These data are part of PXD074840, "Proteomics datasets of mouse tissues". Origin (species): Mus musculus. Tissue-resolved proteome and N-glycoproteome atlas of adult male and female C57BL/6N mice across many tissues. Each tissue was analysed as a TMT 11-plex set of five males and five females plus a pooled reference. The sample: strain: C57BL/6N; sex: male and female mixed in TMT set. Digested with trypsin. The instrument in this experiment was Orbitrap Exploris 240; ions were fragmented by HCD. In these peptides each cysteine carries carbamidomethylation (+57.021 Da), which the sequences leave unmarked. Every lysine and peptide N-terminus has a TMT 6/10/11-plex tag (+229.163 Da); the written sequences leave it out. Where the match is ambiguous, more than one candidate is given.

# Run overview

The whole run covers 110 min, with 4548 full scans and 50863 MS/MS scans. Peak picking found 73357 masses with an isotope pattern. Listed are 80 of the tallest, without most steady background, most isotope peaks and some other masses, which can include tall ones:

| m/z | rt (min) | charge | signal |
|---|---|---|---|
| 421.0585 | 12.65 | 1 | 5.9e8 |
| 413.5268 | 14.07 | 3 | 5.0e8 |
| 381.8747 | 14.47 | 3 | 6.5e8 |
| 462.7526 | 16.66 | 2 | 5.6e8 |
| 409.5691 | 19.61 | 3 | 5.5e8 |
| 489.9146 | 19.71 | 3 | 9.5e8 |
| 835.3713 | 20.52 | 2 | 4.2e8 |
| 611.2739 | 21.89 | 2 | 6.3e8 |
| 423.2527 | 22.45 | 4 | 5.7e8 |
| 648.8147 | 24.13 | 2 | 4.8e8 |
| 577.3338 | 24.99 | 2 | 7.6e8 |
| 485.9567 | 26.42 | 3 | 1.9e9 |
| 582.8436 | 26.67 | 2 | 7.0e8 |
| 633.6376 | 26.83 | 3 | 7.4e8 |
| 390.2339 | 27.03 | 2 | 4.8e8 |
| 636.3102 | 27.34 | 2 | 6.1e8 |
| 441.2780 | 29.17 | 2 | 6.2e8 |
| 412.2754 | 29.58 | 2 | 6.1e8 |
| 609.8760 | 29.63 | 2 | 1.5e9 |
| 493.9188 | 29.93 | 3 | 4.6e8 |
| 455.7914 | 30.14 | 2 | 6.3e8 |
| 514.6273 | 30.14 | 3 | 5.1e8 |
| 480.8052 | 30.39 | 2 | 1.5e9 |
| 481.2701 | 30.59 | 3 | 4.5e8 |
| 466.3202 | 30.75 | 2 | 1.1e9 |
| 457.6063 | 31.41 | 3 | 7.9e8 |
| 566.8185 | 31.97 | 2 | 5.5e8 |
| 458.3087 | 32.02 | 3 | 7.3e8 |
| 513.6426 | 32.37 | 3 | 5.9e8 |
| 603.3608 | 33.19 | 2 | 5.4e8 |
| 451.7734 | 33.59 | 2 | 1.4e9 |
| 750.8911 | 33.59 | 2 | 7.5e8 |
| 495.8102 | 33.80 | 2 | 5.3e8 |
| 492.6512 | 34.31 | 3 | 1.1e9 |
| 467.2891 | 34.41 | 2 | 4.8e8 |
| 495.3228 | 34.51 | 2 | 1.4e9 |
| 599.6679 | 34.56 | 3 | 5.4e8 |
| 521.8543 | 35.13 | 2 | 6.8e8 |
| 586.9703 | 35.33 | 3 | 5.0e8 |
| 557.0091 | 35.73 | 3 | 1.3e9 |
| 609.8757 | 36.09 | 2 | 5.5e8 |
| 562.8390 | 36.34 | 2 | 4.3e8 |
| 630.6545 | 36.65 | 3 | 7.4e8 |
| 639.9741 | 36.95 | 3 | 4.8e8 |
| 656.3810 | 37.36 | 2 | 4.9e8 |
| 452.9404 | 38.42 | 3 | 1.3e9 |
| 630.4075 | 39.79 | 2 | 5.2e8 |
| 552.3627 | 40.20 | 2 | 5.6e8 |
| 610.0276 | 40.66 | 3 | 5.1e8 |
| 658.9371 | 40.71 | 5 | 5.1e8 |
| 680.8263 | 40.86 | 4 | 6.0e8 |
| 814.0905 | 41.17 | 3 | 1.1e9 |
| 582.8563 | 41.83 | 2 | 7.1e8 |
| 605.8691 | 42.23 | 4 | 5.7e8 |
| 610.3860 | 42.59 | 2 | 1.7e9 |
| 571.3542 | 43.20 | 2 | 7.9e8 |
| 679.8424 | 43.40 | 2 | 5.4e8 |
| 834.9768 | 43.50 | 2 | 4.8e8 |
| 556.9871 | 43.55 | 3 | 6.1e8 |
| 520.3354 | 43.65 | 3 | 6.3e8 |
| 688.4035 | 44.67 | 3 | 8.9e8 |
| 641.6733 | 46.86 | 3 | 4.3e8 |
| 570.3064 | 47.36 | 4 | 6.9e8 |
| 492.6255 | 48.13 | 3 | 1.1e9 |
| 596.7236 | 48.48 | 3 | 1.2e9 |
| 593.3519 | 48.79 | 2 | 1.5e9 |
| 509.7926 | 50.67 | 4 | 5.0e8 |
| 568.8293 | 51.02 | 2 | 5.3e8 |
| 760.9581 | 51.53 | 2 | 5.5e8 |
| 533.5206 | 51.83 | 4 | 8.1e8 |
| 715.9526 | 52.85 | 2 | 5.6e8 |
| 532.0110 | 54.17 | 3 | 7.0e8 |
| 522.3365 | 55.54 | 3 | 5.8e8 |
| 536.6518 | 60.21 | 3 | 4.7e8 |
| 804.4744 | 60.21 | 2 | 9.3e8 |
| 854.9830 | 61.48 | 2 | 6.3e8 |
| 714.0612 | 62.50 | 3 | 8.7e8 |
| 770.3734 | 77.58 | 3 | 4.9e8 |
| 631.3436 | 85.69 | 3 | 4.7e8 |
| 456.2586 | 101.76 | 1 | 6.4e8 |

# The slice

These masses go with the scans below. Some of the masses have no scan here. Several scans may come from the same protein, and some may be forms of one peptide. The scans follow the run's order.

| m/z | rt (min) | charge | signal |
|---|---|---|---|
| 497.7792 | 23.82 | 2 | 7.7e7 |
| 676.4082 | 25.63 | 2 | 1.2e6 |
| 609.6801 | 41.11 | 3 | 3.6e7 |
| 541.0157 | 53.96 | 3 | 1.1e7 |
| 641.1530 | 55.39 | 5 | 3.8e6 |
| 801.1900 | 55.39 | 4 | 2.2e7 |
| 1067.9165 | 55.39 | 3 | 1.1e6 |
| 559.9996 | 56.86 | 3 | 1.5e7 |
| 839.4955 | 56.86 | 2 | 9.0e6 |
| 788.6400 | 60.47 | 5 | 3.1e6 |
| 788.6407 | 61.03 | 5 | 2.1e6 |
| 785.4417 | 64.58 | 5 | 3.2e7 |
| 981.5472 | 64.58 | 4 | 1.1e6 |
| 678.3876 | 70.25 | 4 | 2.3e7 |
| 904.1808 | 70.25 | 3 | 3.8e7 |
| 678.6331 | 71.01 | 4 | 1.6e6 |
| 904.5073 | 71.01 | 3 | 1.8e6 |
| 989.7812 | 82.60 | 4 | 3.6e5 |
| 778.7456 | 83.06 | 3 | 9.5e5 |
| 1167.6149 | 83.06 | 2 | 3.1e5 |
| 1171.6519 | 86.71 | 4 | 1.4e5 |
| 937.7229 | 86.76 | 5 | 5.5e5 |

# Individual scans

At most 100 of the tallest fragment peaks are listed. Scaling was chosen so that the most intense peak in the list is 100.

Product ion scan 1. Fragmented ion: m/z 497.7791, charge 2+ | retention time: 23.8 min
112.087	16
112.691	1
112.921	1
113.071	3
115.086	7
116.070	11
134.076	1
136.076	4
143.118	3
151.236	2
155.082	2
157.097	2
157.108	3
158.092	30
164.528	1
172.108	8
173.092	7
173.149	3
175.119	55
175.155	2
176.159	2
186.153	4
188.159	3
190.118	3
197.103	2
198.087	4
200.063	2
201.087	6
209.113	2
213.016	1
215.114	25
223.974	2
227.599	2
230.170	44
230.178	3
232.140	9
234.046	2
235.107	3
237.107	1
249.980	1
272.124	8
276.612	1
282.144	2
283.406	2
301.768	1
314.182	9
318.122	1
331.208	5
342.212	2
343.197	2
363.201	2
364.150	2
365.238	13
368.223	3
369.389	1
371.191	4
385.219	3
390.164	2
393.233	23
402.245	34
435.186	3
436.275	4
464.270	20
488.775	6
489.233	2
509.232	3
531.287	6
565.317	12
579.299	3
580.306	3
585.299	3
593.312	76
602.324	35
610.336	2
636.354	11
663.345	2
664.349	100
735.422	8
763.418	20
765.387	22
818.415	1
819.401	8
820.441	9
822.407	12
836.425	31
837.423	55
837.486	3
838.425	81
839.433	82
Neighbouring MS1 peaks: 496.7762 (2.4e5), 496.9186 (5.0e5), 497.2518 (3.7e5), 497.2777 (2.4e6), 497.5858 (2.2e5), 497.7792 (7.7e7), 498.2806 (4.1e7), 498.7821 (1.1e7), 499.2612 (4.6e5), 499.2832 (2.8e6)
Fragment assignments: 175.119: y1 +R | 232.140: y2 +G | 331.208: y3 +V | 402.245: y4 +A | 531.287: y5 +E | 602.324: y6 +A | 393.233: b1 +Y | 464.270: b2 +A | 593.312: b3 +E | 664.349: b4 +A | 763.418: b5 +V | 820.441: b6 +G | 157.108: y1-18 | 158.092: y1-17 | 215.114: y2-17 | 314.182: y3-17 | 385.219: y4-17 | 585.299: y6-17 | 365.238: a1 | 436.275: a2 | 565.317: a3 | 636.354: a4 | 735.422: a5 | 488.775: parent-18^2 | 157.097: int(VG) | 173.092: int(AE-28) | 201.087: int(AE) | 272.124: int(AEA) | 371.191: int(AEAV) | 112.087: Imm-R-17 | 136.076: Imm-Y | 230.170: tag ion
Peptide call: YAEAVGR
Match confidence: secure

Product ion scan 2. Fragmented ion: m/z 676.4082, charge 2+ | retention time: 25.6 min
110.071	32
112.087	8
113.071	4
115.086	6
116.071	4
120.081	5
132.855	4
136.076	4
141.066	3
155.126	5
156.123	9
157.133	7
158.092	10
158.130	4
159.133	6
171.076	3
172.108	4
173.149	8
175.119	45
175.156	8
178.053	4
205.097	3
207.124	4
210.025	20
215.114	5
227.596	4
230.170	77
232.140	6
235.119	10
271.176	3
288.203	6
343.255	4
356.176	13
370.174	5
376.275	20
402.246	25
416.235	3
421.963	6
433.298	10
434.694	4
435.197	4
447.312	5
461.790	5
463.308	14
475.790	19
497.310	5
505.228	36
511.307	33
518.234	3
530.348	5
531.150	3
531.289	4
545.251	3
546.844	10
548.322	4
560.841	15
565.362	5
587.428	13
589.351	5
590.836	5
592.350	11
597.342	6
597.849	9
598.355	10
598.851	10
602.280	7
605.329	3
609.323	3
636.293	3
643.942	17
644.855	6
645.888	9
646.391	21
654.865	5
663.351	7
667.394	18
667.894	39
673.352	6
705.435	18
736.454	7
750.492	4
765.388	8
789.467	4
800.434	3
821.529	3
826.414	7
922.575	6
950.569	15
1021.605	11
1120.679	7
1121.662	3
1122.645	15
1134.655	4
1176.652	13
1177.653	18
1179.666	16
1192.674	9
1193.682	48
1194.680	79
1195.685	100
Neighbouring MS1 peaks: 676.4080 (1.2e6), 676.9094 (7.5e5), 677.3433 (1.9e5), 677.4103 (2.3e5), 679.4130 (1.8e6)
Compared with scan 1, this peptide measures about 357.26 Da heavier. The peaks in common include that scan's y1, y2, y4 and y5. Moved by the same mass: scan 1's b1 to 750.492 (b2 here), b2 to 821.529 (b3 here), b3 to 950.569 (b4 here), b4 to 1021.605 (b5 here), b5 to 1120.679 (b6 here).
Fragment assignments: 175.119: y1 +R | 232.140: y2 +G | 402.246: y4 +AV | 531.289: y5 +E | 765.388: y7 +YA | 587.428: b1 +K | 750.492: b2 +Y | 821.529: b3 +A | 950.569: b4 +E | 475.790: b4^2 | 1021.605: b5 +A | 511.307: b5^2 | 1120.679: b6 +V | 560.841: b6^2 | 589.351: b7^2 +G | 158.092: y1-17 | 215.114: y2-17 | 922.575: a4 | 667.894: parent-17^2 | 112.087: Imm-R-17 | 136.076: Imm-Y | 230.170: tag ion
Peptide call: KYAEAVGR
Match confidence: secure

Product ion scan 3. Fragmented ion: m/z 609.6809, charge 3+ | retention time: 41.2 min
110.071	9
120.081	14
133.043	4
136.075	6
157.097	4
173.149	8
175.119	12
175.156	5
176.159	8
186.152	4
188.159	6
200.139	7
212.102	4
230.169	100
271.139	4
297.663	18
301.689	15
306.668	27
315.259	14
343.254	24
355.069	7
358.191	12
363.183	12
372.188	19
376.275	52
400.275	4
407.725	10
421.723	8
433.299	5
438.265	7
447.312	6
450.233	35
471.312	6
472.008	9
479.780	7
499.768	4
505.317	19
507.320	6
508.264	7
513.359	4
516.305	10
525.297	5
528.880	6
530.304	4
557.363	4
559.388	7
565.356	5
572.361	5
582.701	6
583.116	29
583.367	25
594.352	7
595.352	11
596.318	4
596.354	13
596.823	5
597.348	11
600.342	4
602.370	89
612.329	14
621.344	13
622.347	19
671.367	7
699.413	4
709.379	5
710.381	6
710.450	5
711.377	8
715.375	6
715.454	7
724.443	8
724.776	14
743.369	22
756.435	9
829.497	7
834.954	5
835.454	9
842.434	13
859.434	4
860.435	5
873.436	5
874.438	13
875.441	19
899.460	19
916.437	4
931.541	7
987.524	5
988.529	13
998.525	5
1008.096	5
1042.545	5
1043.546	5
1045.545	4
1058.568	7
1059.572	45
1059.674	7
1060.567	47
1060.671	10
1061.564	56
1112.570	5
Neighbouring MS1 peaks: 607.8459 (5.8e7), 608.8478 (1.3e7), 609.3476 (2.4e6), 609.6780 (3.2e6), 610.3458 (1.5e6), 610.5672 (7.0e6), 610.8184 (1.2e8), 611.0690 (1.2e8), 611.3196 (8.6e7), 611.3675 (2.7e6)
Fragment assignments: 376.275: y1 +K | 505.317: y2 +Q[+0.9840] | 602.370: y3 +P | 301.689: y3^2 | 715.454: y4 +L | 829.497: y5 +N | 438.265: b2 +AH | 525.297: b3 +S | 612.329: b4 +S | 306.668: b4^2 | 743.369: b5 +M | 372.188: b5^2 | 842.434: b6 +V | 421.723: b6^2 | 899.460: b7 +G | 450.233: b7^2 | 998.525: b8 +V | 499.768: b8^2 | 1112.570: b9 +N | 297.663: b4-18^2 | 363.183: b5-18^2 | 715.375: a5 | 271.139: int(GVN) | 110.071: Imm-H | 230.169: tag ion
Peptide call: AHSSMVGVNLPQ[+0.9840]K
Match confidence: secure

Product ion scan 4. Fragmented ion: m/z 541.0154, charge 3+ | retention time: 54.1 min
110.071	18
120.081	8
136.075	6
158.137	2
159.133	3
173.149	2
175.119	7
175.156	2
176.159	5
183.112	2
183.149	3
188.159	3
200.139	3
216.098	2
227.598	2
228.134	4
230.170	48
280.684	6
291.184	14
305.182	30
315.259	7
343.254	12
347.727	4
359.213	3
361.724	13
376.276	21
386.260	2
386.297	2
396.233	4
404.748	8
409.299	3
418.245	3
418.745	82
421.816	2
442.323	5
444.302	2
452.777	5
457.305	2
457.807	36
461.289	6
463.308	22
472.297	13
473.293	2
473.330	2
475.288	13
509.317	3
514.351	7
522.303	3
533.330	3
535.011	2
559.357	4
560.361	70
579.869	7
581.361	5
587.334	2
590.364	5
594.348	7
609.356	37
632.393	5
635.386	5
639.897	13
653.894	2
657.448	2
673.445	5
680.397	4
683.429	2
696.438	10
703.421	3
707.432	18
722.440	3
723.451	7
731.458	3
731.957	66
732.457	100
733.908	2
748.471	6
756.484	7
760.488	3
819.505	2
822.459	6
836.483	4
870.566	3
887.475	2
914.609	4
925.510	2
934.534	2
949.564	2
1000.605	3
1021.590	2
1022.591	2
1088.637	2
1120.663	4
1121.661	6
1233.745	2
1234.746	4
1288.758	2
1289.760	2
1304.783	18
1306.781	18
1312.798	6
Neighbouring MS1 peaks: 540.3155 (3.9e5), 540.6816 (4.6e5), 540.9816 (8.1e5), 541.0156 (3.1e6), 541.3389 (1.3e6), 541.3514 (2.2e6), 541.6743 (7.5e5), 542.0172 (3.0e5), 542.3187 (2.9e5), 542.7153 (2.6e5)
Fragment assignments: 376.276: y1 +K | 463.308: y2 +S | 594.348: y3 +M | 707.432: y4 +L | 822.459: y5 +D | 590.364: y6^2 +K | 639.897: y7^2 +V | 343.254: b1 +I | 442.323: b2 +V | 914.609: b4 +KD | 457.807: b4^2 | 514.351: b5^2 +L | 579.869: b6^2 +M | 581.361: y6-18^2 | 315.259: a1 | 535.011: parent-18^3 | 230.170: tag ion
Peptide call: IVKDLMSK
Match confidence: secure
Likely co-fragmented peptide: ELHINLIPSK (3+), giving 472.297: b2 | 560.361: y3 | 609.356: b3 | 673.445: y4 | 722.440: b4 | 836.483: b5 | 949.564: b6

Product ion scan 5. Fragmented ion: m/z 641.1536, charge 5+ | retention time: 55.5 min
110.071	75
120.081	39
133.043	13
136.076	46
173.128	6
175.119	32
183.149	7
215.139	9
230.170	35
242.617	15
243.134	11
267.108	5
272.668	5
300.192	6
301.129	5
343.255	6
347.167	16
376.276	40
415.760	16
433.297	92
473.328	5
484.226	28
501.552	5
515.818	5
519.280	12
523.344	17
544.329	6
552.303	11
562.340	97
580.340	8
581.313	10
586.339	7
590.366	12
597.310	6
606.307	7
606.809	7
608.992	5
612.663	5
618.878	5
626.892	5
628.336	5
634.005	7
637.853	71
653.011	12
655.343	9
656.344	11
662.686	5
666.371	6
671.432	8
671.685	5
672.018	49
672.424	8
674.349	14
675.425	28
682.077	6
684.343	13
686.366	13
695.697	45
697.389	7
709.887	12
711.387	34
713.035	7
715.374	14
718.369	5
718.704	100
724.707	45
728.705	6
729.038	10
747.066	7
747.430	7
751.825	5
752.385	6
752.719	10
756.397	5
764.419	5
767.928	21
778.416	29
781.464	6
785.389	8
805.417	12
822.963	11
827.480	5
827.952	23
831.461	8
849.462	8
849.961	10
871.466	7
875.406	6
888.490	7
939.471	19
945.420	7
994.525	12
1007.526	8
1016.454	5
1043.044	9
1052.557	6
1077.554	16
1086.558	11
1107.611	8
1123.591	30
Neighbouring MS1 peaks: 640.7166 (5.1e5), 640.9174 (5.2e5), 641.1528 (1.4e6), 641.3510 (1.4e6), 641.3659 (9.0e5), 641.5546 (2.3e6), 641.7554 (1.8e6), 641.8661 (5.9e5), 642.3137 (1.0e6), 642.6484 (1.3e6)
Fragment assignments: 376.276: y1 +K | 433.297: y2 +G | 562.340: y3 +E | 675.425: y4 +L | 515.818: y7^2 +LEL | 875.406: b5 | 666.371: b7^2 +KV | 709.887: b8^2 +S | 778.416: b9^2 +H | 519.280: b9^3 | 827.952: b10^2 +V | 552.303: b10^3 | 871.466: b11^2 +S | 581.313: b11^3 | 634.005: b13^3 +TG | 653.011: b14^3 +G | 1007.526: b15^2 +G | 672.018: b15^3 | 1043.044: b16^2 +A | 695.697: b16^3 | 1086.558: b17^2 +S | 724.707: b17^3 | 805.417: b19^3 +LE | 544.329: y3-18 | 272.668: y3-18^2 | 586.339: y9-17^2 | 1077.554: b17-18^2 | 215.139: int(LE-28) | 243.134: int(LE) | 110.071: Imm-H | 230.170: tag ion
Peptide call: WNTEDKVSHVSTGGGASLELLEGK
Match confidence: secure

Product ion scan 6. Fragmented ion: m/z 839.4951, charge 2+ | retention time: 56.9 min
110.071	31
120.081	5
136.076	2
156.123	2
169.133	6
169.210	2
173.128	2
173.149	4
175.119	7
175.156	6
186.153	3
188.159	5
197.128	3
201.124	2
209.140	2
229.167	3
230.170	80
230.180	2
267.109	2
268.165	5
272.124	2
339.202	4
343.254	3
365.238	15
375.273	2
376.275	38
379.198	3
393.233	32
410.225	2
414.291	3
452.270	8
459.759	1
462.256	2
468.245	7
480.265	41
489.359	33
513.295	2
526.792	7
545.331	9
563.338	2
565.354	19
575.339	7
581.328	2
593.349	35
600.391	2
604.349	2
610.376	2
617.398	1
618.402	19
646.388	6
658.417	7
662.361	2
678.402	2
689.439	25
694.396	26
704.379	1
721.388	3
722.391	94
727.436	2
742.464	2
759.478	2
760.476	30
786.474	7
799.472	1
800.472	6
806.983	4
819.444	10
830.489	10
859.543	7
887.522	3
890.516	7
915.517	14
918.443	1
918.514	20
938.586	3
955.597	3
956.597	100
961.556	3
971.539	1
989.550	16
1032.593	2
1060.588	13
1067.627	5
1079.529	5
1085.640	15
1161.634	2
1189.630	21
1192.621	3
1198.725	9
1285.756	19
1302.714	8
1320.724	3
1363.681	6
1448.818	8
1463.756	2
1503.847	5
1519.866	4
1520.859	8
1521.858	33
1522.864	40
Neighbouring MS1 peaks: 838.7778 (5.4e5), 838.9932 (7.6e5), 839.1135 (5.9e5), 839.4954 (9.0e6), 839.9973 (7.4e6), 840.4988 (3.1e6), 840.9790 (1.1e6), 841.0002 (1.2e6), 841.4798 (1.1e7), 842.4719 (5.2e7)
Fragment assignments: 376.275: y1 +K | 489.359: y2 +L | 618.402: y3 +E | 689.439: y4 +A | 760.476: y5 +A | 859.543: y6 +V | 956.597: y7 +P | 1085.640: y8 +E | 1198.725: y9 +L | 1285.756: y10 +S | 393.233: b1 +Y | 480.265: b2 +S | 593.349: b3 +L | 722.391: b4 +E | 819.444: b5 +P | 918.514: b6 +V | 989.550: b7 +A | 1060.588: b8 +A | 1189.630: b9 +E | 1302.714: b10 +L | 600.391: y3-18 | 742.464: y5-18 | 938.586: y7-18 | 1067.627: y8-18 | 462.256: b2-18 | 575.339: b3-18 | 704.379: b4-18 | 971.539: b7-18 | 365.238: a1 | 452.270: a2 | 565.354: a3 | 694.396: a4 | 890.516: a6 | 961.556: a7 | 1032.593: a8 | 1161.634: a9 | 830.489: parent-18^2 | 169.133: int(PV-28) | 173.128: int(SL-28) | 197.128: int(PV) | 201.124: int(SL) | 268.165: int(PVA) | 272.124: int(AAE) | 339.202: int(PVAA) | 468.245: int(PVAAE) | 581.328: int(PVAAEL) | 136.076: Imm-Y | 230.170: tag ion
Peptide call: YSLEPVAAELK
Match confidence: secure
Likely co-fragmented peptide: LAMLQEHVGNLGSSSDLASTVR (3+), giving 175.119: y1 | 414.291: b2 | 545.331: b3 | 646.388: y6 | 658.417: b4 | 786.474: b5 | 915.517: b6 | 1079.529: y11 | 1192.621: y12 | 1363.681: y14

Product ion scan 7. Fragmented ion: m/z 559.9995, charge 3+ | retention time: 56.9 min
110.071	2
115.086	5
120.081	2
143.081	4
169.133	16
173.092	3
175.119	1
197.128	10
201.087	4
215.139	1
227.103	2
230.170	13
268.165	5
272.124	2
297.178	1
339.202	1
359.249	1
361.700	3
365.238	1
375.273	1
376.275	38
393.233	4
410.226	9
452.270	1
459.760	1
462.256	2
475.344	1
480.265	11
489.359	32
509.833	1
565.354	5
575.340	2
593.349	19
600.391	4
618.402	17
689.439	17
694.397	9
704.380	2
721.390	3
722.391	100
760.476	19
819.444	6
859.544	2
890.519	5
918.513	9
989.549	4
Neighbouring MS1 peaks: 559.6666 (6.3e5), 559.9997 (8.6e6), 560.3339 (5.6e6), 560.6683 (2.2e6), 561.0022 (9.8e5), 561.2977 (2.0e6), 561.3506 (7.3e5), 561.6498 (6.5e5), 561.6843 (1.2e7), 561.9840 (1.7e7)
Same neutral mass as scan 6, at another charge and at about the same time. Recurring here: that scan's b6, b7, y1, y2, y3, y4, y5 and y6.
Fragment assignments: 376.275: y1 +K | 489.359: y2 +L | 618.402: y3 +E | 689.439: y4 +A | 760.476: y5 +A | 859.544: y6 +V | 393.233: b1 +Y | 480.265: b2 +S | 593.349: b3 +L | 722.391: b4 +E | 819.444: b5 +P | 918.513: b6 +V | 989.549: b7 +A | 359.249: y1-17 | 600.391: y3-18 | 462.256: b2-18 | 575.340: b3-18 | 704.380: b4-18 | 365.238: a1 | 452.270: a2 | 565.354: a3 | 694.397: a4 | 890.519: a6 | 115.086: int(AA-28) | 143.081: int(AA) | 169.133: int(PV-28) | 173.092: int(AE-28) | 197.128: int(PV) | 201.087: int(AE) | 227.103: int(EP) | 268.165: int(PVA) | 272.124: int(AAE) | 339.202: int(PVAA) | 230.170: tag ion
Peptide call: YSLEPVAAELK
Match confidence: secure

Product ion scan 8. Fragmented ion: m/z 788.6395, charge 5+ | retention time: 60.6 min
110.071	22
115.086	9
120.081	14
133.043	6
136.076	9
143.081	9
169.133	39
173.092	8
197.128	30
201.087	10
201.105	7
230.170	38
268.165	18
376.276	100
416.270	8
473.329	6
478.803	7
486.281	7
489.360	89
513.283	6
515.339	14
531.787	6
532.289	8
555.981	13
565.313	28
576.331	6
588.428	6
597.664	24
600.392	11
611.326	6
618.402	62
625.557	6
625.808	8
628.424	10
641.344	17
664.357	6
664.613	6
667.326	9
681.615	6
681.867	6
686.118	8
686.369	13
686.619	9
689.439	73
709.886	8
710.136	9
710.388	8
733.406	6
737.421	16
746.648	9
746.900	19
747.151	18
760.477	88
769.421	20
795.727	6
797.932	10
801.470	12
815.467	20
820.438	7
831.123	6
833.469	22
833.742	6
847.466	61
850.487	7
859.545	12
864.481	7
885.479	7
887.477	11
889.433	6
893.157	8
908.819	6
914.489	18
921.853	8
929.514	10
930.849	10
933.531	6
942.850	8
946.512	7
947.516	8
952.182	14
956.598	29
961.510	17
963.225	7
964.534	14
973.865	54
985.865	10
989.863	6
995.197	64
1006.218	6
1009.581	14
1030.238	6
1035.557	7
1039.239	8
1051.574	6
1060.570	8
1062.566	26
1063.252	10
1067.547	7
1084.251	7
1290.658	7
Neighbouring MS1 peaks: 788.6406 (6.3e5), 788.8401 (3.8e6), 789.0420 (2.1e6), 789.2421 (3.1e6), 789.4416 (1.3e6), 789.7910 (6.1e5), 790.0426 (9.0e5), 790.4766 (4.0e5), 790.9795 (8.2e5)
Against scan 7, the neutral mass is about 2261.18 Da heavier. Recurring here: that scan's y1, y2, y3, y4, y5 and y6.
Fragment assignments: 376.276: y1 +K | 489.360: y2 +L | 618.402: y3 +E | 689.439: y4 +A | 760.477: y5 +A | 859.545: y6 +V | 956.598: y7 +P | 478.803: y7^2 | 1009.581: y14^2 | 416.270: b2 +SV | 515.339: b3 +V | 628.424: b4 +L | 769.421: b12^2 | 513.283: b12^3 | 797.932: b13^2 +G | 532.289: b13^3 | 847.466: b14^2 +V | 565.313: b14^3 | 597.664: b15^3 +P | 961.510: b16^2 +M | 641.344: b16^3 | 1067.547: b18^2 +PD | 831.123: b19^3 +K | 885.479: b20^3 +Y | 914.489: b21^3 +S | 952.182: b22^3 +L | 995.197: b23^3 +E | 1060.570: b25^3 +PV | 1084.251: b26^3 +A | 600.392: y3-18 | 576.331: b9-18^2 | 887.477: b15-17^2 | 115.086: int(AA-28) | 143.081: int(AA) | 169.133: int(VP-28) | 173.092: int(AE-28) | 197.128: int(VP) | 201.087: int(AE) | 268.165: int(PVA) | 733.406: int(PDKY) | 820.438: int(PDKYS) | 110.071: Imm-H | 136.076: Imm-Y | 230.170: tag ion
Peptide call: SVVLM[+15.9949]SHLGRPDGVPMPDKYSLEPVAAELK
Match confidence: secure

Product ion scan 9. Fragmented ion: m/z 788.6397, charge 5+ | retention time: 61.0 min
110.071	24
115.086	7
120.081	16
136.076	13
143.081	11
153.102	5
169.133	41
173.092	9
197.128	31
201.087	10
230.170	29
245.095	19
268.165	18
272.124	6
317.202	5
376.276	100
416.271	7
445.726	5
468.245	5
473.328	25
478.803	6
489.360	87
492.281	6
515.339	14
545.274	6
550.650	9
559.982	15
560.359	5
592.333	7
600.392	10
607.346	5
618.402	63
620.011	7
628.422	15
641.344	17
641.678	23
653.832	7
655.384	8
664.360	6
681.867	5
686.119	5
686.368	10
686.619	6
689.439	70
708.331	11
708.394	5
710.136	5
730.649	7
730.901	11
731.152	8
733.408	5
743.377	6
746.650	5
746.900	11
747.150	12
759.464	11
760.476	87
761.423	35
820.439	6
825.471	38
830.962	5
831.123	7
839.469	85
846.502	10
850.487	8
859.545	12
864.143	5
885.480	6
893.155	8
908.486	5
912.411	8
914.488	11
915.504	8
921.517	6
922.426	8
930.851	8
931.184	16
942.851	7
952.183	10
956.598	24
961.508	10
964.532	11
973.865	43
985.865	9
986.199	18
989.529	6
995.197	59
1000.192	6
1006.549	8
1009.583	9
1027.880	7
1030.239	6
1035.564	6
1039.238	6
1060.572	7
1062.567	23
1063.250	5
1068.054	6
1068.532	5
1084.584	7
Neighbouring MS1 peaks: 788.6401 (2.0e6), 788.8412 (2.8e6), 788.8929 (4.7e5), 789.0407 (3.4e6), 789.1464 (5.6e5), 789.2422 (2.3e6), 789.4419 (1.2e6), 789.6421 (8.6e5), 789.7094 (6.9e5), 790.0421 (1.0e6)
The same precursor as scan 8 and at about the same time. A modification may sit on another residue here, which would move the fragments between the two sites. Recurring here: that scan's y2, y3, y4, y5, y6, y7, y7^2 and y14^2.
Fragment assignments: 376.276: y1 +K | 489.360: y2 +L | 618.402: y3 +E | 689.439: y4 +A | 760.476: y5 +A | 859.545: y6 +V | 956.598: y7 +P | 478.803: y7^2 | 1009.583: y14^2 | 317.202: b1 +S | 416.271: b2 +V | 515.339: b3 +V | 628.422: b4 +L | 759.464: b5 +M | 846.502: b6 +S | 492.281: b7^2 +H | 655.384: b10^2 +LGR | 761.423: b12^2 +PD | 839.469: b14^2 +GV | 559.982: b14^3 | 592.333: b15^3 +P | 961.508: b16^2 +M[+15.9949] | 641.344: b16^3 | 831.123: b19^3 +PDK | 885.480: b20^3 +Y | 914.488: b21^3 +S | 952.183: b22^3 +L | 995.197: b23^3 +E | 1060.572: b25^3 +PV | 600.392: y3-18 | 830.962: b14-17^2 | 115.086: int(AA-28) | 143.081: int(AA) | 169.133: int(VP-28) | 173.092: int(AE-28) | 197.128: int(VP) | 201.087: int(AE) | 245.095: int(PM[+15.9949]) | 268.165: int(PVA) | 272.124: int(DGV) | 468.245: int(PVAAE) | 733.408: int(PDKY) | 820.439: int(PDKYS) | 110.071: Imm-H | 136.076: Imm-Y | 230.170: tag ion | 641.678: b16^3 iso1
Peptide call: SVVLMSHLGRPDGVPM[+15.9949]PDKYSLEPVAAELK
Match confidence: secure

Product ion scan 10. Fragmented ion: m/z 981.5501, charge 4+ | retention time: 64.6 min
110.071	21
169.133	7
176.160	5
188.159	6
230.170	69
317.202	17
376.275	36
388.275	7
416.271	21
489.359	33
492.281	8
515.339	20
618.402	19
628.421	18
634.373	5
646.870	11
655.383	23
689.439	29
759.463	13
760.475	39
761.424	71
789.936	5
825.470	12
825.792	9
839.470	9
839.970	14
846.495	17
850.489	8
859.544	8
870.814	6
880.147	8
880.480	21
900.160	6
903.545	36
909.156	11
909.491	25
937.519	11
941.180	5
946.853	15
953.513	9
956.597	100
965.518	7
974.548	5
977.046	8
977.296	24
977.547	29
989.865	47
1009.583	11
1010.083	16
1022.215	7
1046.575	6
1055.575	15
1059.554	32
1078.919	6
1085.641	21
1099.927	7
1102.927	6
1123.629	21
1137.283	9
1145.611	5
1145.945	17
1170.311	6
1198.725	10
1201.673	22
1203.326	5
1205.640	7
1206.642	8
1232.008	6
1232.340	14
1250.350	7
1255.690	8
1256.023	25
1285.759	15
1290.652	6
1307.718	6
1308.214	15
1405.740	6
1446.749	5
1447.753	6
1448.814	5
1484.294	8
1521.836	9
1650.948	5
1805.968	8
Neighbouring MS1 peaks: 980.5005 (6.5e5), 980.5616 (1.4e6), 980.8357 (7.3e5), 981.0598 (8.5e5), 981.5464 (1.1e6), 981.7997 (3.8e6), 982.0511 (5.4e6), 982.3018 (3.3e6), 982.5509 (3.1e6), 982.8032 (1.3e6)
Against scan 8, this peptide measures about 15.99 Da lighter. The peaks in common include that scan's y1, y2, y3, y4, y5, y6, y7 and y14^2. Shifted by that mass, divided by the ion's charge: that scan's b12^2 to 761.424, b13^2 to 789.936, b14^2 to 839.470, b16^2 to 953.513, b18^2 to 1059.554.
Fragment assignments: 376.275: y1 +K | 489.359: y2 +L | 618.402: y3 +E | 689.439: y4 +A | 760.475: y5 +A | 859.544: y6 +V | 956.597: y7 +P | 1085.641: y8 +E | 1198.725: y9 +L | 1285.759: y10 +S | 1448.814: y11 +Y | 903.545: y12^2 +K | 1009.583: y14^2 +PD | 1123.629: y16^2 +PM | 1201.673: y18^2 +GV | 1307.718: y20^2 +PD | 1055.575: y25^3 | 317.202: b1 +S | 416.271: b2 +V | 515.339: b3 +V | 628.421: b4 +L | 759.463: b5 +M | 846.495: b6 +S | 492.281: b7^2 +H | 655.383: b10^2 +LGR | 1521.836: b12 +PD | 761.424: b12^2 | 789.936: b13^2 +G | 839.470: b14^2 +V | 953.513: b16^2 +PM | 1059.554: b18^2 +PD | 825.792: b19^3 +K | 880.147: b20^3 +Y | 909.156: b21^3 +S | 946.853: b22^3 +L | 1484.294: b23^2 +E | 989.865: b23^3 | 1022.215: b24^3 +P | 1078.919: b26^3 +VA | 1145.611: b28^3 +AE | 634.373: y10-18^2 | 646.870: b10-17^2 | 388.275: a2 | 977.046: parent-18^4 | 977.296: parent-17^4 | 110.071: Imm-H | 230.170: tag ion | 839.970: b14^2 iso1 | 880.480: b20^3 iso1 | 909.491: b21^3 iso1 | 977.547: parent-17^4 iso1 | 1010.083: y14^2 iso1 | 1145.945: b28^3 iso1 | 1308.214: y20^2 iso1
Peptide call: SVVLMSHLGRPDGVPMPDKYSLEPVAAELK
Match confidence: secure

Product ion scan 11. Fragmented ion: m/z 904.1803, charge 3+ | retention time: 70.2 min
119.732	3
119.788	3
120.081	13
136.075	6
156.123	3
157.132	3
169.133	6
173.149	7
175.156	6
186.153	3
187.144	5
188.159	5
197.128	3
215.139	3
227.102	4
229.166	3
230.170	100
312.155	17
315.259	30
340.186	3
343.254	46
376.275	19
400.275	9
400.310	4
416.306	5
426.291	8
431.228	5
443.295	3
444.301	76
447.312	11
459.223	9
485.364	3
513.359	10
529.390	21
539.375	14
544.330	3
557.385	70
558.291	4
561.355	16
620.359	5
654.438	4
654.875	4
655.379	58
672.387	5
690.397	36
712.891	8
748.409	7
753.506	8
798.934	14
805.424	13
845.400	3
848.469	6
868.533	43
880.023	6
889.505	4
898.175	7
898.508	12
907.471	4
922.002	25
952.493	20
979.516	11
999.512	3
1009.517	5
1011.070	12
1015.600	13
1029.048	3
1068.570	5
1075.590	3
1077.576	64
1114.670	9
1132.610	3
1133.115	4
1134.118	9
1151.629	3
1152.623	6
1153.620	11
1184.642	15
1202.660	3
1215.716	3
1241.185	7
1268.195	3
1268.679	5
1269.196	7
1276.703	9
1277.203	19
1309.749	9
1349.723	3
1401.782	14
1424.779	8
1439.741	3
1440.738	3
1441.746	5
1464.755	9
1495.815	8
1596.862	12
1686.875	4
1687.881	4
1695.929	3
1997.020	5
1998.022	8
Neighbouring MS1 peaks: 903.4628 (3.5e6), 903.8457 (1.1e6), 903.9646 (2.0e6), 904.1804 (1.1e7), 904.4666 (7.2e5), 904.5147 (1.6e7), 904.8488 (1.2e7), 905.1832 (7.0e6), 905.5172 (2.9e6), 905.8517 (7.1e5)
Fragment assignments: 376.275: y1 +K | 447.312: y2 +A | 561.355: y3 +N | 690.397: y4 +E | 805.424: y5 +D | 952.493: y6 +F | 1309.749: y7 +K | 655.379: y7^2 | 1424.779: y8 +D | 712.891: y8^2 | 1495.815: y9 +A | 748.409: y9^2 | 1596.862: y10 +T | 798.934: y10^2 | 1695.929: y11 +V | 848.469: y11^2 | 922.002: y12^2 +F | 979.516: y13^2 +D | 1029.048: y14^2 +V | 1077.576: y15^2 +P | 1134.118: y16^2 +L | 1184.642: y17^2 +T | 343.254: b1 +I | 444.301: b2 +T | 557.385: b3 +L | 654.438: b4 +P | 753.506: b5 +V | 868.533: b6 +D | 1015.600: b7 +F | 1114.670: b8 +V | 1215.716: b9 +T | 1401.782: b11 +AD | 880.023: b12^2 +K | 1011.070: b14^2 +FD | 1075.590: b15^2 +E | 1132.610: b16^2 +N | 544.330: y3-17 | 672.387: y4-18 | 1068.570: y15-18^2 | 426.291: b2-18 | 539.375: b3-18 | 315.259: a1 | 416.306: a2 | 529.390: a3 | 898.175: parent-18^3 | 898.508: parent-17^3 | 169.133: int(PV-28) | 187.144: int(TL-28) | 197.128: int(PV) | 215.139: int(TL) | 312.155: int(PVD) | 459.223: int(PVDF) | 558.291: int(PVDFV) | 620.359: int(DKF) | 120.081: Imm-F | 230.170: tag ion | 1133.115: b16^2 iso1
Peptide call: ITLPVDFVTADKFDENAK
Match confidence: secure

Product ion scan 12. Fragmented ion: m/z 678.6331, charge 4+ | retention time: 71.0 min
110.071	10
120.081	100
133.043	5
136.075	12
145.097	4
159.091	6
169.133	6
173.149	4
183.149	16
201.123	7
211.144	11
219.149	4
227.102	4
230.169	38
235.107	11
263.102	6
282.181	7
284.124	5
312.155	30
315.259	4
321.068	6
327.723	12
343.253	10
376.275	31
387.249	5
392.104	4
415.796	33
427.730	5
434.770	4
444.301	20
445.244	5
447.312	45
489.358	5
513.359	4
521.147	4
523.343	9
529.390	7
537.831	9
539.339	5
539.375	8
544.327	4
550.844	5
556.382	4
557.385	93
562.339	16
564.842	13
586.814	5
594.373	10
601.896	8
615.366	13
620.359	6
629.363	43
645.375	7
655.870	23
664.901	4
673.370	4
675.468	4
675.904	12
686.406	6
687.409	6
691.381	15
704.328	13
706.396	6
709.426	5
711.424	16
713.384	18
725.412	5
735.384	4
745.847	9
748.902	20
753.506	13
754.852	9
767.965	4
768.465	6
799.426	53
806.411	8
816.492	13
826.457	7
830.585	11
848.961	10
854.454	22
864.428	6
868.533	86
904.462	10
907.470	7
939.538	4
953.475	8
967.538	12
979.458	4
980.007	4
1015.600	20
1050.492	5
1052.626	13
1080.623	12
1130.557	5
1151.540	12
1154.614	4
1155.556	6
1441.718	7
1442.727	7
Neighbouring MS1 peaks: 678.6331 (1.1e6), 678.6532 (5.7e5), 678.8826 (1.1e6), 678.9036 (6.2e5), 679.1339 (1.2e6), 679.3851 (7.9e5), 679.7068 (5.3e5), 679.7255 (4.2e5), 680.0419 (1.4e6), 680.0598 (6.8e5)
Compared with scan 11, this peptide measures about 0.98 Da heavier. Recurring here: that scan's b1, b2, b3, b5, b6, b7, y1 and y2. Shifted by that mass, divided by the ion's charge: that scan's y3 to 562.339, y4 to 691.381, y5 to 806.411, y6 to 953.475, y7^2 to 655.870.
Fragment assignments: 376.275: y1 +K | 447.312: y2 +A | 562.339: y3 +N[+0.9840] | 691.381: y4 +E | 806.411: y5 +D | 953.475: y6 +F | 655.870: y7^2 +K | 713.384: y8^2 +D | 748.902: y9^2 +A | 799.426: y10^2 +T | 848.961: y11^2 +V | 980.007: y13^2 +DF | 343.253: b1 +I | 444.301: b2 +T | 557.385: b3 +L | 753.506: b5 +PV | 868.533: b6 +D | 1015.600: b7 +F | 544.327: y3-18 | 673.370: y4-18 | 539.375: b3-18 | 315.259: a1 | 529.390: a3 | 183.149: int(LP-28) | 201.123: int(VT) | 211.144: int(LP) | 235.107: int(DF-28) | 263.102: int(DF) | 312.155: int(PVD) | 620.359: int(DKF) | 645.375: int(TADK) | 735.384: int(DKFD) | 120.081: Imm-F | 230.169: tag ion
Peptide call: ITLPVDFVTADKFDEN[+0.9840]AK
Match confidence: secure

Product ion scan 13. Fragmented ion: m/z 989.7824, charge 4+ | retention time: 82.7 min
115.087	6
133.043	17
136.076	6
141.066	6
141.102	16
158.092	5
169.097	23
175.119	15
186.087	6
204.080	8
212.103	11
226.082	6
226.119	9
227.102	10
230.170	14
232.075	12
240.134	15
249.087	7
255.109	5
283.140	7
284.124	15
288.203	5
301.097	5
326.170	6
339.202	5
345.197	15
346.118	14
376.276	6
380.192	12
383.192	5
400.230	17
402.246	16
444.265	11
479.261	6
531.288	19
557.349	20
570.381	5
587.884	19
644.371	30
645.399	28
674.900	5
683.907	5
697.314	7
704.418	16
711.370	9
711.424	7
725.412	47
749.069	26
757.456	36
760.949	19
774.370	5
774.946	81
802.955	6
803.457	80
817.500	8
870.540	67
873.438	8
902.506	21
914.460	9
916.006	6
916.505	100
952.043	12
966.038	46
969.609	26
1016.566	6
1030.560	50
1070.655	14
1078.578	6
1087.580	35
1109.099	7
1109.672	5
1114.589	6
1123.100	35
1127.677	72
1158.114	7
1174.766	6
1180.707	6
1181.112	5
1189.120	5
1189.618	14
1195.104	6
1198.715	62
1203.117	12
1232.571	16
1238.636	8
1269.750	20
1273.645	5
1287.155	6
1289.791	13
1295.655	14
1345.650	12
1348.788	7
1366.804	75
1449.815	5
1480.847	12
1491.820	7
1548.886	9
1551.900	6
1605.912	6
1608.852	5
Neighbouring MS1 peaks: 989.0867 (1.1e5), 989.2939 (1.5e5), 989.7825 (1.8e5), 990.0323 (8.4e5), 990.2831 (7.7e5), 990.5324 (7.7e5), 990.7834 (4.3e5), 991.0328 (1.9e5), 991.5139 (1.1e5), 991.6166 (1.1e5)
Fragment assignments: 175.119: y1 +R | 288.203: y2 +L | 402.246: y3 +N | 531.288: y4 +E | 644.371: y5 +L | 757.456: y6 +L | 870.540: y7 +I | 969.609: y8 +V | 1070.655: y9 +T | 1127.677: y10 +G | 1198.715: y11 +A | 1269.750: y12 +A | 1366.804: y13 +P | 683.907: y13^2 | 1480.847: y14 +N | 345.197: b1 +D | 444.265: b2 +V | 557.349: b3 +L | 704.418: b4 +F | 817.500: b5 +L | 1174.766: b6 +K | 587.884: b6^2 | 1289.791: b7 +D | 645.399: b7^2 | 1449.815: b8 +C | 725.412: b8^2 | 1548.886: b9 +V | 774.946: b9^2 | 1605.912: b10 +G | 803.457: b10^2 | 916.505: b12^2 +PE | 966.038: b13^2 +V | 1030.560: b14^2 +E | 1087.580: b15^2 +N | 1123.100: b16^2 +A | 1203.117: b17^2 +C | 1238.636: b18^2 +A | 1295.655: b19^2 +N | 158.092: y1-17 | 1109.672: y10-18 | 1180.707: y11-18 | 1348.788: y13-18 | 674.900: y13-18^2 | 1078.578: b15-18^2 | 1114.589: b16-17^2 | 141.102: int(PA-28) | 169.097: int(PA) | 186.087: int(NA) | 204.080: int(AC-28) | 212.103: int(NP) | 227.102: int(PE) | 232.075: int(AC) | 240.134: int(PAA) | 283.140: int(ANP) | 284.124: int(GPE) | 326.170: int(PEV) | 346.118: int(NAC) | 383.192: int(VGPE) | 133.043: Imm-C(cam) | 230.170: tag ion
Peptide call: DVLFLKDCVGPEVENACANPAAGTVILLENLR
Match confidence: secure

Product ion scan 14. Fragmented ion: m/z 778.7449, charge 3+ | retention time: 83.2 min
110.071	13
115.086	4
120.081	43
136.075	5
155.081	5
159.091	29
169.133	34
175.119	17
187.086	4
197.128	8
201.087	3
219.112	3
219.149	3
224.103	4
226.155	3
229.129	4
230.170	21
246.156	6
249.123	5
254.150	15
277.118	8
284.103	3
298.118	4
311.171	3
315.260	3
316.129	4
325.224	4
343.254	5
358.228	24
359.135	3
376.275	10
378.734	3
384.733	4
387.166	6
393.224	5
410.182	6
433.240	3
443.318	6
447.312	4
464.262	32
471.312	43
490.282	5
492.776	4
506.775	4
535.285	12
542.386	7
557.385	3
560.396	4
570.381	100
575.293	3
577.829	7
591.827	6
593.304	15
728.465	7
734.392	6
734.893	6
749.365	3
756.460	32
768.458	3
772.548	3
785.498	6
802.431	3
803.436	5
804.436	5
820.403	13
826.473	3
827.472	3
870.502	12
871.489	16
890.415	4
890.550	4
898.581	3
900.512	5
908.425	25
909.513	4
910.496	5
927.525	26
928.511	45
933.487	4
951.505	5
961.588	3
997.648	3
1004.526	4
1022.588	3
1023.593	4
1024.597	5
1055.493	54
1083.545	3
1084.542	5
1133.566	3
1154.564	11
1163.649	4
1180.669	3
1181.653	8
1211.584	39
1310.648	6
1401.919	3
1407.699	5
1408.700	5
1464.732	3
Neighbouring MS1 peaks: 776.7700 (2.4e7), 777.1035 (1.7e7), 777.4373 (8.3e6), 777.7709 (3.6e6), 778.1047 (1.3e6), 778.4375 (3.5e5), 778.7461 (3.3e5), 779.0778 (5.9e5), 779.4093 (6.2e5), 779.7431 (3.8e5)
Fragment assignments: 175.119: y1 +R | 246.156: y2 +A | 393.224: y3 +F | 464.262: y4 +A | 593.304: y5 +E | 908.425: y7 +EW | 1055.493: y8 +F | 1154.564: y9 +V | 1211.584: y10 +G | 1310.648: y11 +V | 1407.699: y12 +P | 1464.732: y13 +G | 358.228: b1 +Q | 471.312: b2 +I | 570.381: b3 +V | 756.460: b4 +W | 870.502: b5 +N | 927.525: b6 +G | 1180.669: b9 +PVG | 229.129: y2-17 | 575.293: y5-18 | 890.415: y7-18 | 909.513: b6-18 | 910.496: b6-17 | 1163.649: b9-17 | 443.318: a2 | 542.386: a3 | 728.465: a4 | 155.081: int(GP) | 169.133: int(PV-28) | 197.128: int(PV) | 201.087: int(EA) | 219.112: int(AF) | 249.123: int(FE-28) | 254.150: int(GPV) | 277.118: int(FE) | 298.118: int(EW-18) | 311.171: int(GPVG) | 316.129: int(EW) | 387.166: int(WEA) | 120.081: Imm-F | 159.091: Imm-W | 230.170: tag ion | 1408.700: y12 iso1
Peptide call: QIVWNGPVGVFEWEAFAR
Match confidence: secure

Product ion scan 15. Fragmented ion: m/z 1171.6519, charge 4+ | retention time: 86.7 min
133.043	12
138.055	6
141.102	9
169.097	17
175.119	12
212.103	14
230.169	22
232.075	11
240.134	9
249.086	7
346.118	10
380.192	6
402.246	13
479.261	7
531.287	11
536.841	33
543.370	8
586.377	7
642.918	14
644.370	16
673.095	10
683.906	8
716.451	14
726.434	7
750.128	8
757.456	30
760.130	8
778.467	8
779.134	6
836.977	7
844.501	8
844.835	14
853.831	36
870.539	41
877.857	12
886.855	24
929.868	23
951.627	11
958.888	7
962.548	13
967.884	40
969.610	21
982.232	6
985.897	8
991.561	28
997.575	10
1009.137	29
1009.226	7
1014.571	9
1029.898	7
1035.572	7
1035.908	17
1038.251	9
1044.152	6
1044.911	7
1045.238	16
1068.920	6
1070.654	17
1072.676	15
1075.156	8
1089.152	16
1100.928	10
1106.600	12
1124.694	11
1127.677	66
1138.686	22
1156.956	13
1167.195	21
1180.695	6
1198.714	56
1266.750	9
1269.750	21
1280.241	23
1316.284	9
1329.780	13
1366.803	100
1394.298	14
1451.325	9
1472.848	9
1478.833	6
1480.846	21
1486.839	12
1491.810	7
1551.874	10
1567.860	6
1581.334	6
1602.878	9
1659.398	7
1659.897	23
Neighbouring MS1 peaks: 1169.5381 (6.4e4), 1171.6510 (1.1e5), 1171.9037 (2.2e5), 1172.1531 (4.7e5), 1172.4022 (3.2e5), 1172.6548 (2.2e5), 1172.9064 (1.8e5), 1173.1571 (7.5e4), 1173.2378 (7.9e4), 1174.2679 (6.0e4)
Compared with scan 13, this peptide measures about 727.48 Da heavier. The peaks in common include that scan's y8, y9, y10, y11, y12, y13, y13^2 and y14. Shifted by that mass, divided by the ion's charge: scan 13's b1 to 1072.676 (b6 here), b6^2 to 951.627 (b11^2 here), b7^2 to 1009.137 (b12^2 here), b8^2 to 1089.152 (b13^2 here), b9^2 to 1138.686 (b14^2 here).
Fragment assignments: 175.119: y1 +R | 402.246: y3 +NL | 531.287: y4 +E | 644.370: y5 +L | 757.456: y6 +L | 870.539: y7 +I | 969.610: y8 +V | 1070.654: y9 +T | 1127.677: y10 +G | 1198.714: y11 +A | 1269.750: y12 +A | 1366.803: y13 +P | 683.906: y13^2 | 1480.846: y14 +N | 1551.874: y15 +A | 543.370: b3 +SLL | 1072.676: b6 +GKD | 536.841: b6^2 | 586.377: b7^2 +V | 642.918: b8^2 +L | 716.451: b9^2 +F | 951.627: b11^2 +LK | 1009.137: b12^2 +D | 673.095: b12^3 | 1089.152: b13^2 +C | 726.434: b13^3 | 1138.686: b14^2 +V | 1167.195: b15^2 +G | 778.467: b15^3 | 1280.241: b17^2 +PE | 853.831: b17^3 | 1329.780: b18^2 +V | 886.855: b18^3 | 1394.298: b19^2 +E | 929.868: b19^3 | 1451.325: b20^2 +N | 967.884: b20^3 | 1486.839: b21^2 +A | 991.561: b21^3 | 1044.911: b22^3 +C | 1659.398: b24^2 +AN | 1106.600: b24^3 | 1180.695: y11-18 | 141.102: int(PA-28) | 169.097: int(PA) | 212.103: int(NP) | 232.075: int(AC) | 240.134: int(PAA) | 346.118: int(NAC) | 133.043: Imm-C(cam) | 230.169: tag ion | 1045.238: b22^3 iso1 | 1659.897: b24^2 iso1
Peptide call: SLLGKDVLFLKDCVGPEVENACANPAAGTVILLENLR
Match confidence: secure

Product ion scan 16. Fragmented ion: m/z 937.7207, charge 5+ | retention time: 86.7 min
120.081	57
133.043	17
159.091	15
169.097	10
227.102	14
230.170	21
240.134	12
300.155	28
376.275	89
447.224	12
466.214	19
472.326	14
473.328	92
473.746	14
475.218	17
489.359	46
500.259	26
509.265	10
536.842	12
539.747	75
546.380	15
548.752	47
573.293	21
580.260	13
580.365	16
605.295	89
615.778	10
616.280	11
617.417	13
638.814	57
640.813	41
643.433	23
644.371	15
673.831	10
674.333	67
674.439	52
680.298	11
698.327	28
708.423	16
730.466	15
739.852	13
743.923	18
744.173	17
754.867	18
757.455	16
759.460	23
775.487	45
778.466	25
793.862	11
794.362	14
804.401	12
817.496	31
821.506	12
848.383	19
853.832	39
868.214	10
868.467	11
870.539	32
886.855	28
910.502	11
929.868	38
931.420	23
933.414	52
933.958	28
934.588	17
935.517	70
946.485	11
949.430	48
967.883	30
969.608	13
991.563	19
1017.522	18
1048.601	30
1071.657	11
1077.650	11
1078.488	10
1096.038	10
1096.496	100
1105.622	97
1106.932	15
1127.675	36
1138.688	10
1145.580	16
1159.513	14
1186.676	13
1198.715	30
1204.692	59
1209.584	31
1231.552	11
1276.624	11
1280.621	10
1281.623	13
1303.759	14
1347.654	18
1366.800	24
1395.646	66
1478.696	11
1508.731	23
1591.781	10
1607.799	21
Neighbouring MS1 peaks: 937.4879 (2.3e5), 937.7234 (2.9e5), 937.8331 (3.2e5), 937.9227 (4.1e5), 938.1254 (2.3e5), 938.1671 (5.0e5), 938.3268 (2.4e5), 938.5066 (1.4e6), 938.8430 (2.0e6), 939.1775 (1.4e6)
Fragment assignments: 644.371: y5 | 757.455: y6 +L | 870.539: y7 +I | 969.608: y8 +V | 1127.675: y10 +GT | 1198.715: y11 +A | 1366.800: y13 +PA | 536.842: b6^2 | 1138.688: b14^2 | 759.460: b14^3 | 778.466: b15^3 +G | 853.832: b17^3 +PE | 886.855: b18^3 +V | 929.868: b19^3 +E | 967.883: b20^3 +N | 991.563: b21^3 +A | 120.081: Imm-F | 133.043: Imm-C(cam) | 230.170: tag ion
Peptide call: SLLGKDVLFLKDCVGPEVENACANPAAGTVILLENLR at M+1
Match confidence: uncertain
Could also be: SLLGKDVLFLKDCVGPEVEN[+0.9840]ACANPAAGTVILLENLR (outside chance); SLLGKDVLFLKDCVGPEVENACAN[+0.9840]PAAGTVILLENLR (outside chance)
Either deamidation, or the instrument picked a heavier isotope.

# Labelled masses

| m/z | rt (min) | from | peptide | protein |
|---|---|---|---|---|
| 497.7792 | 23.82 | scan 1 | YAEAVGR | Pgk1 |
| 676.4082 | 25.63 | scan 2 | KYAEAVGR | Pgk1 |
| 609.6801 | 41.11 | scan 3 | AHSSMVGVNLPQ[+0.9840]K | Pgk1 |
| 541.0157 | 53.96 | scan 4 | IVKDLMSK | Pgk1 |
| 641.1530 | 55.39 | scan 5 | WNTEDKVSHVSTGGGASLELLEGK | Pgk1 |
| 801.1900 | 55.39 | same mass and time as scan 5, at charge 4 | WNTEDKVSHVSTGGGASLELLEGK | Pgk1 |
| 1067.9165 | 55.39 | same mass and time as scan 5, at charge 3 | WNTEDKVSHVSTGGGASLELLEGK | Pgk1 |
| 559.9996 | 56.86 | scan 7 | YSLEPVAAELK | Pgk1 |
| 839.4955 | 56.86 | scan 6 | YSLEPVAAELK | Pgk1 |
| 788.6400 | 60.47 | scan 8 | SVVLM[+15.9949]SHLGRPDGVPMPDKYSLEPVAAELK | Pgk1 |
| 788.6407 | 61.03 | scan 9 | SVVLMSHLGRPDGVPM[+15.9949]PDKYSLEPVAAELK | Pgk1 |
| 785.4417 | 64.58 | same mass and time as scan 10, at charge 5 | SVVLMSHLGRPDGVPMPDKYSLEPVAAELK | Pgk1 |
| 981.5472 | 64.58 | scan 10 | SVVLMSHLGRPDGVPMPDKYSLEPVAAELK | Pgk1 |
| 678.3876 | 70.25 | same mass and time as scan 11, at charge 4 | ITLPVDFVTADKFDENAK | Pgk1 |
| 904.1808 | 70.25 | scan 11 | ITLPVDFVTADKFDENAK | Pgk1 |
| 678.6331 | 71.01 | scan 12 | ITLPVDFVTADKFDEN[+0.9840]AK | Pgk1 |
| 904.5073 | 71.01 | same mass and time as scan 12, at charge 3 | ITLPVDFVTADKFDEN[+0.9840]AK | Pgk1 |
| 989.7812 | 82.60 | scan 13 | DVLFLKDCVGPEVENACANPAAGTVILLENLR | Pgk1 |
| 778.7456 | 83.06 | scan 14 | QIVWNGPVGVFEWEAFAR | Pgk1 |
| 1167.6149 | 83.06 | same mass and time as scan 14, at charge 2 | QIVWNGPVGVFEWEAFAR | Pgk1 |
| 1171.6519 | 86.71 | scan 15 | SLLGKDVLFLKDCVGPEVENACANPAAGTVILLENLR | Pgk1 |
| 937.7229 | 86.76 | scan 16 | SLLGKDVLFLKDCVGPEVENACANPAAGTVILLENLR at M+1 (uncertain) | Pgk1 |

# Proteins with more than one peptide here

- Scans 1, 2, 3, 4, 5, 6, 7, 8, 9, 10, 11, 12, 13, 14, 15 and 16: 11 peptides of Phosphoglycerate kinase 1 (Pgk1, P09411). These scans cover residues 57-123, 172-184, 265-272, 280-297, 323-330, 333-350 and 383-406 of its 417 residues.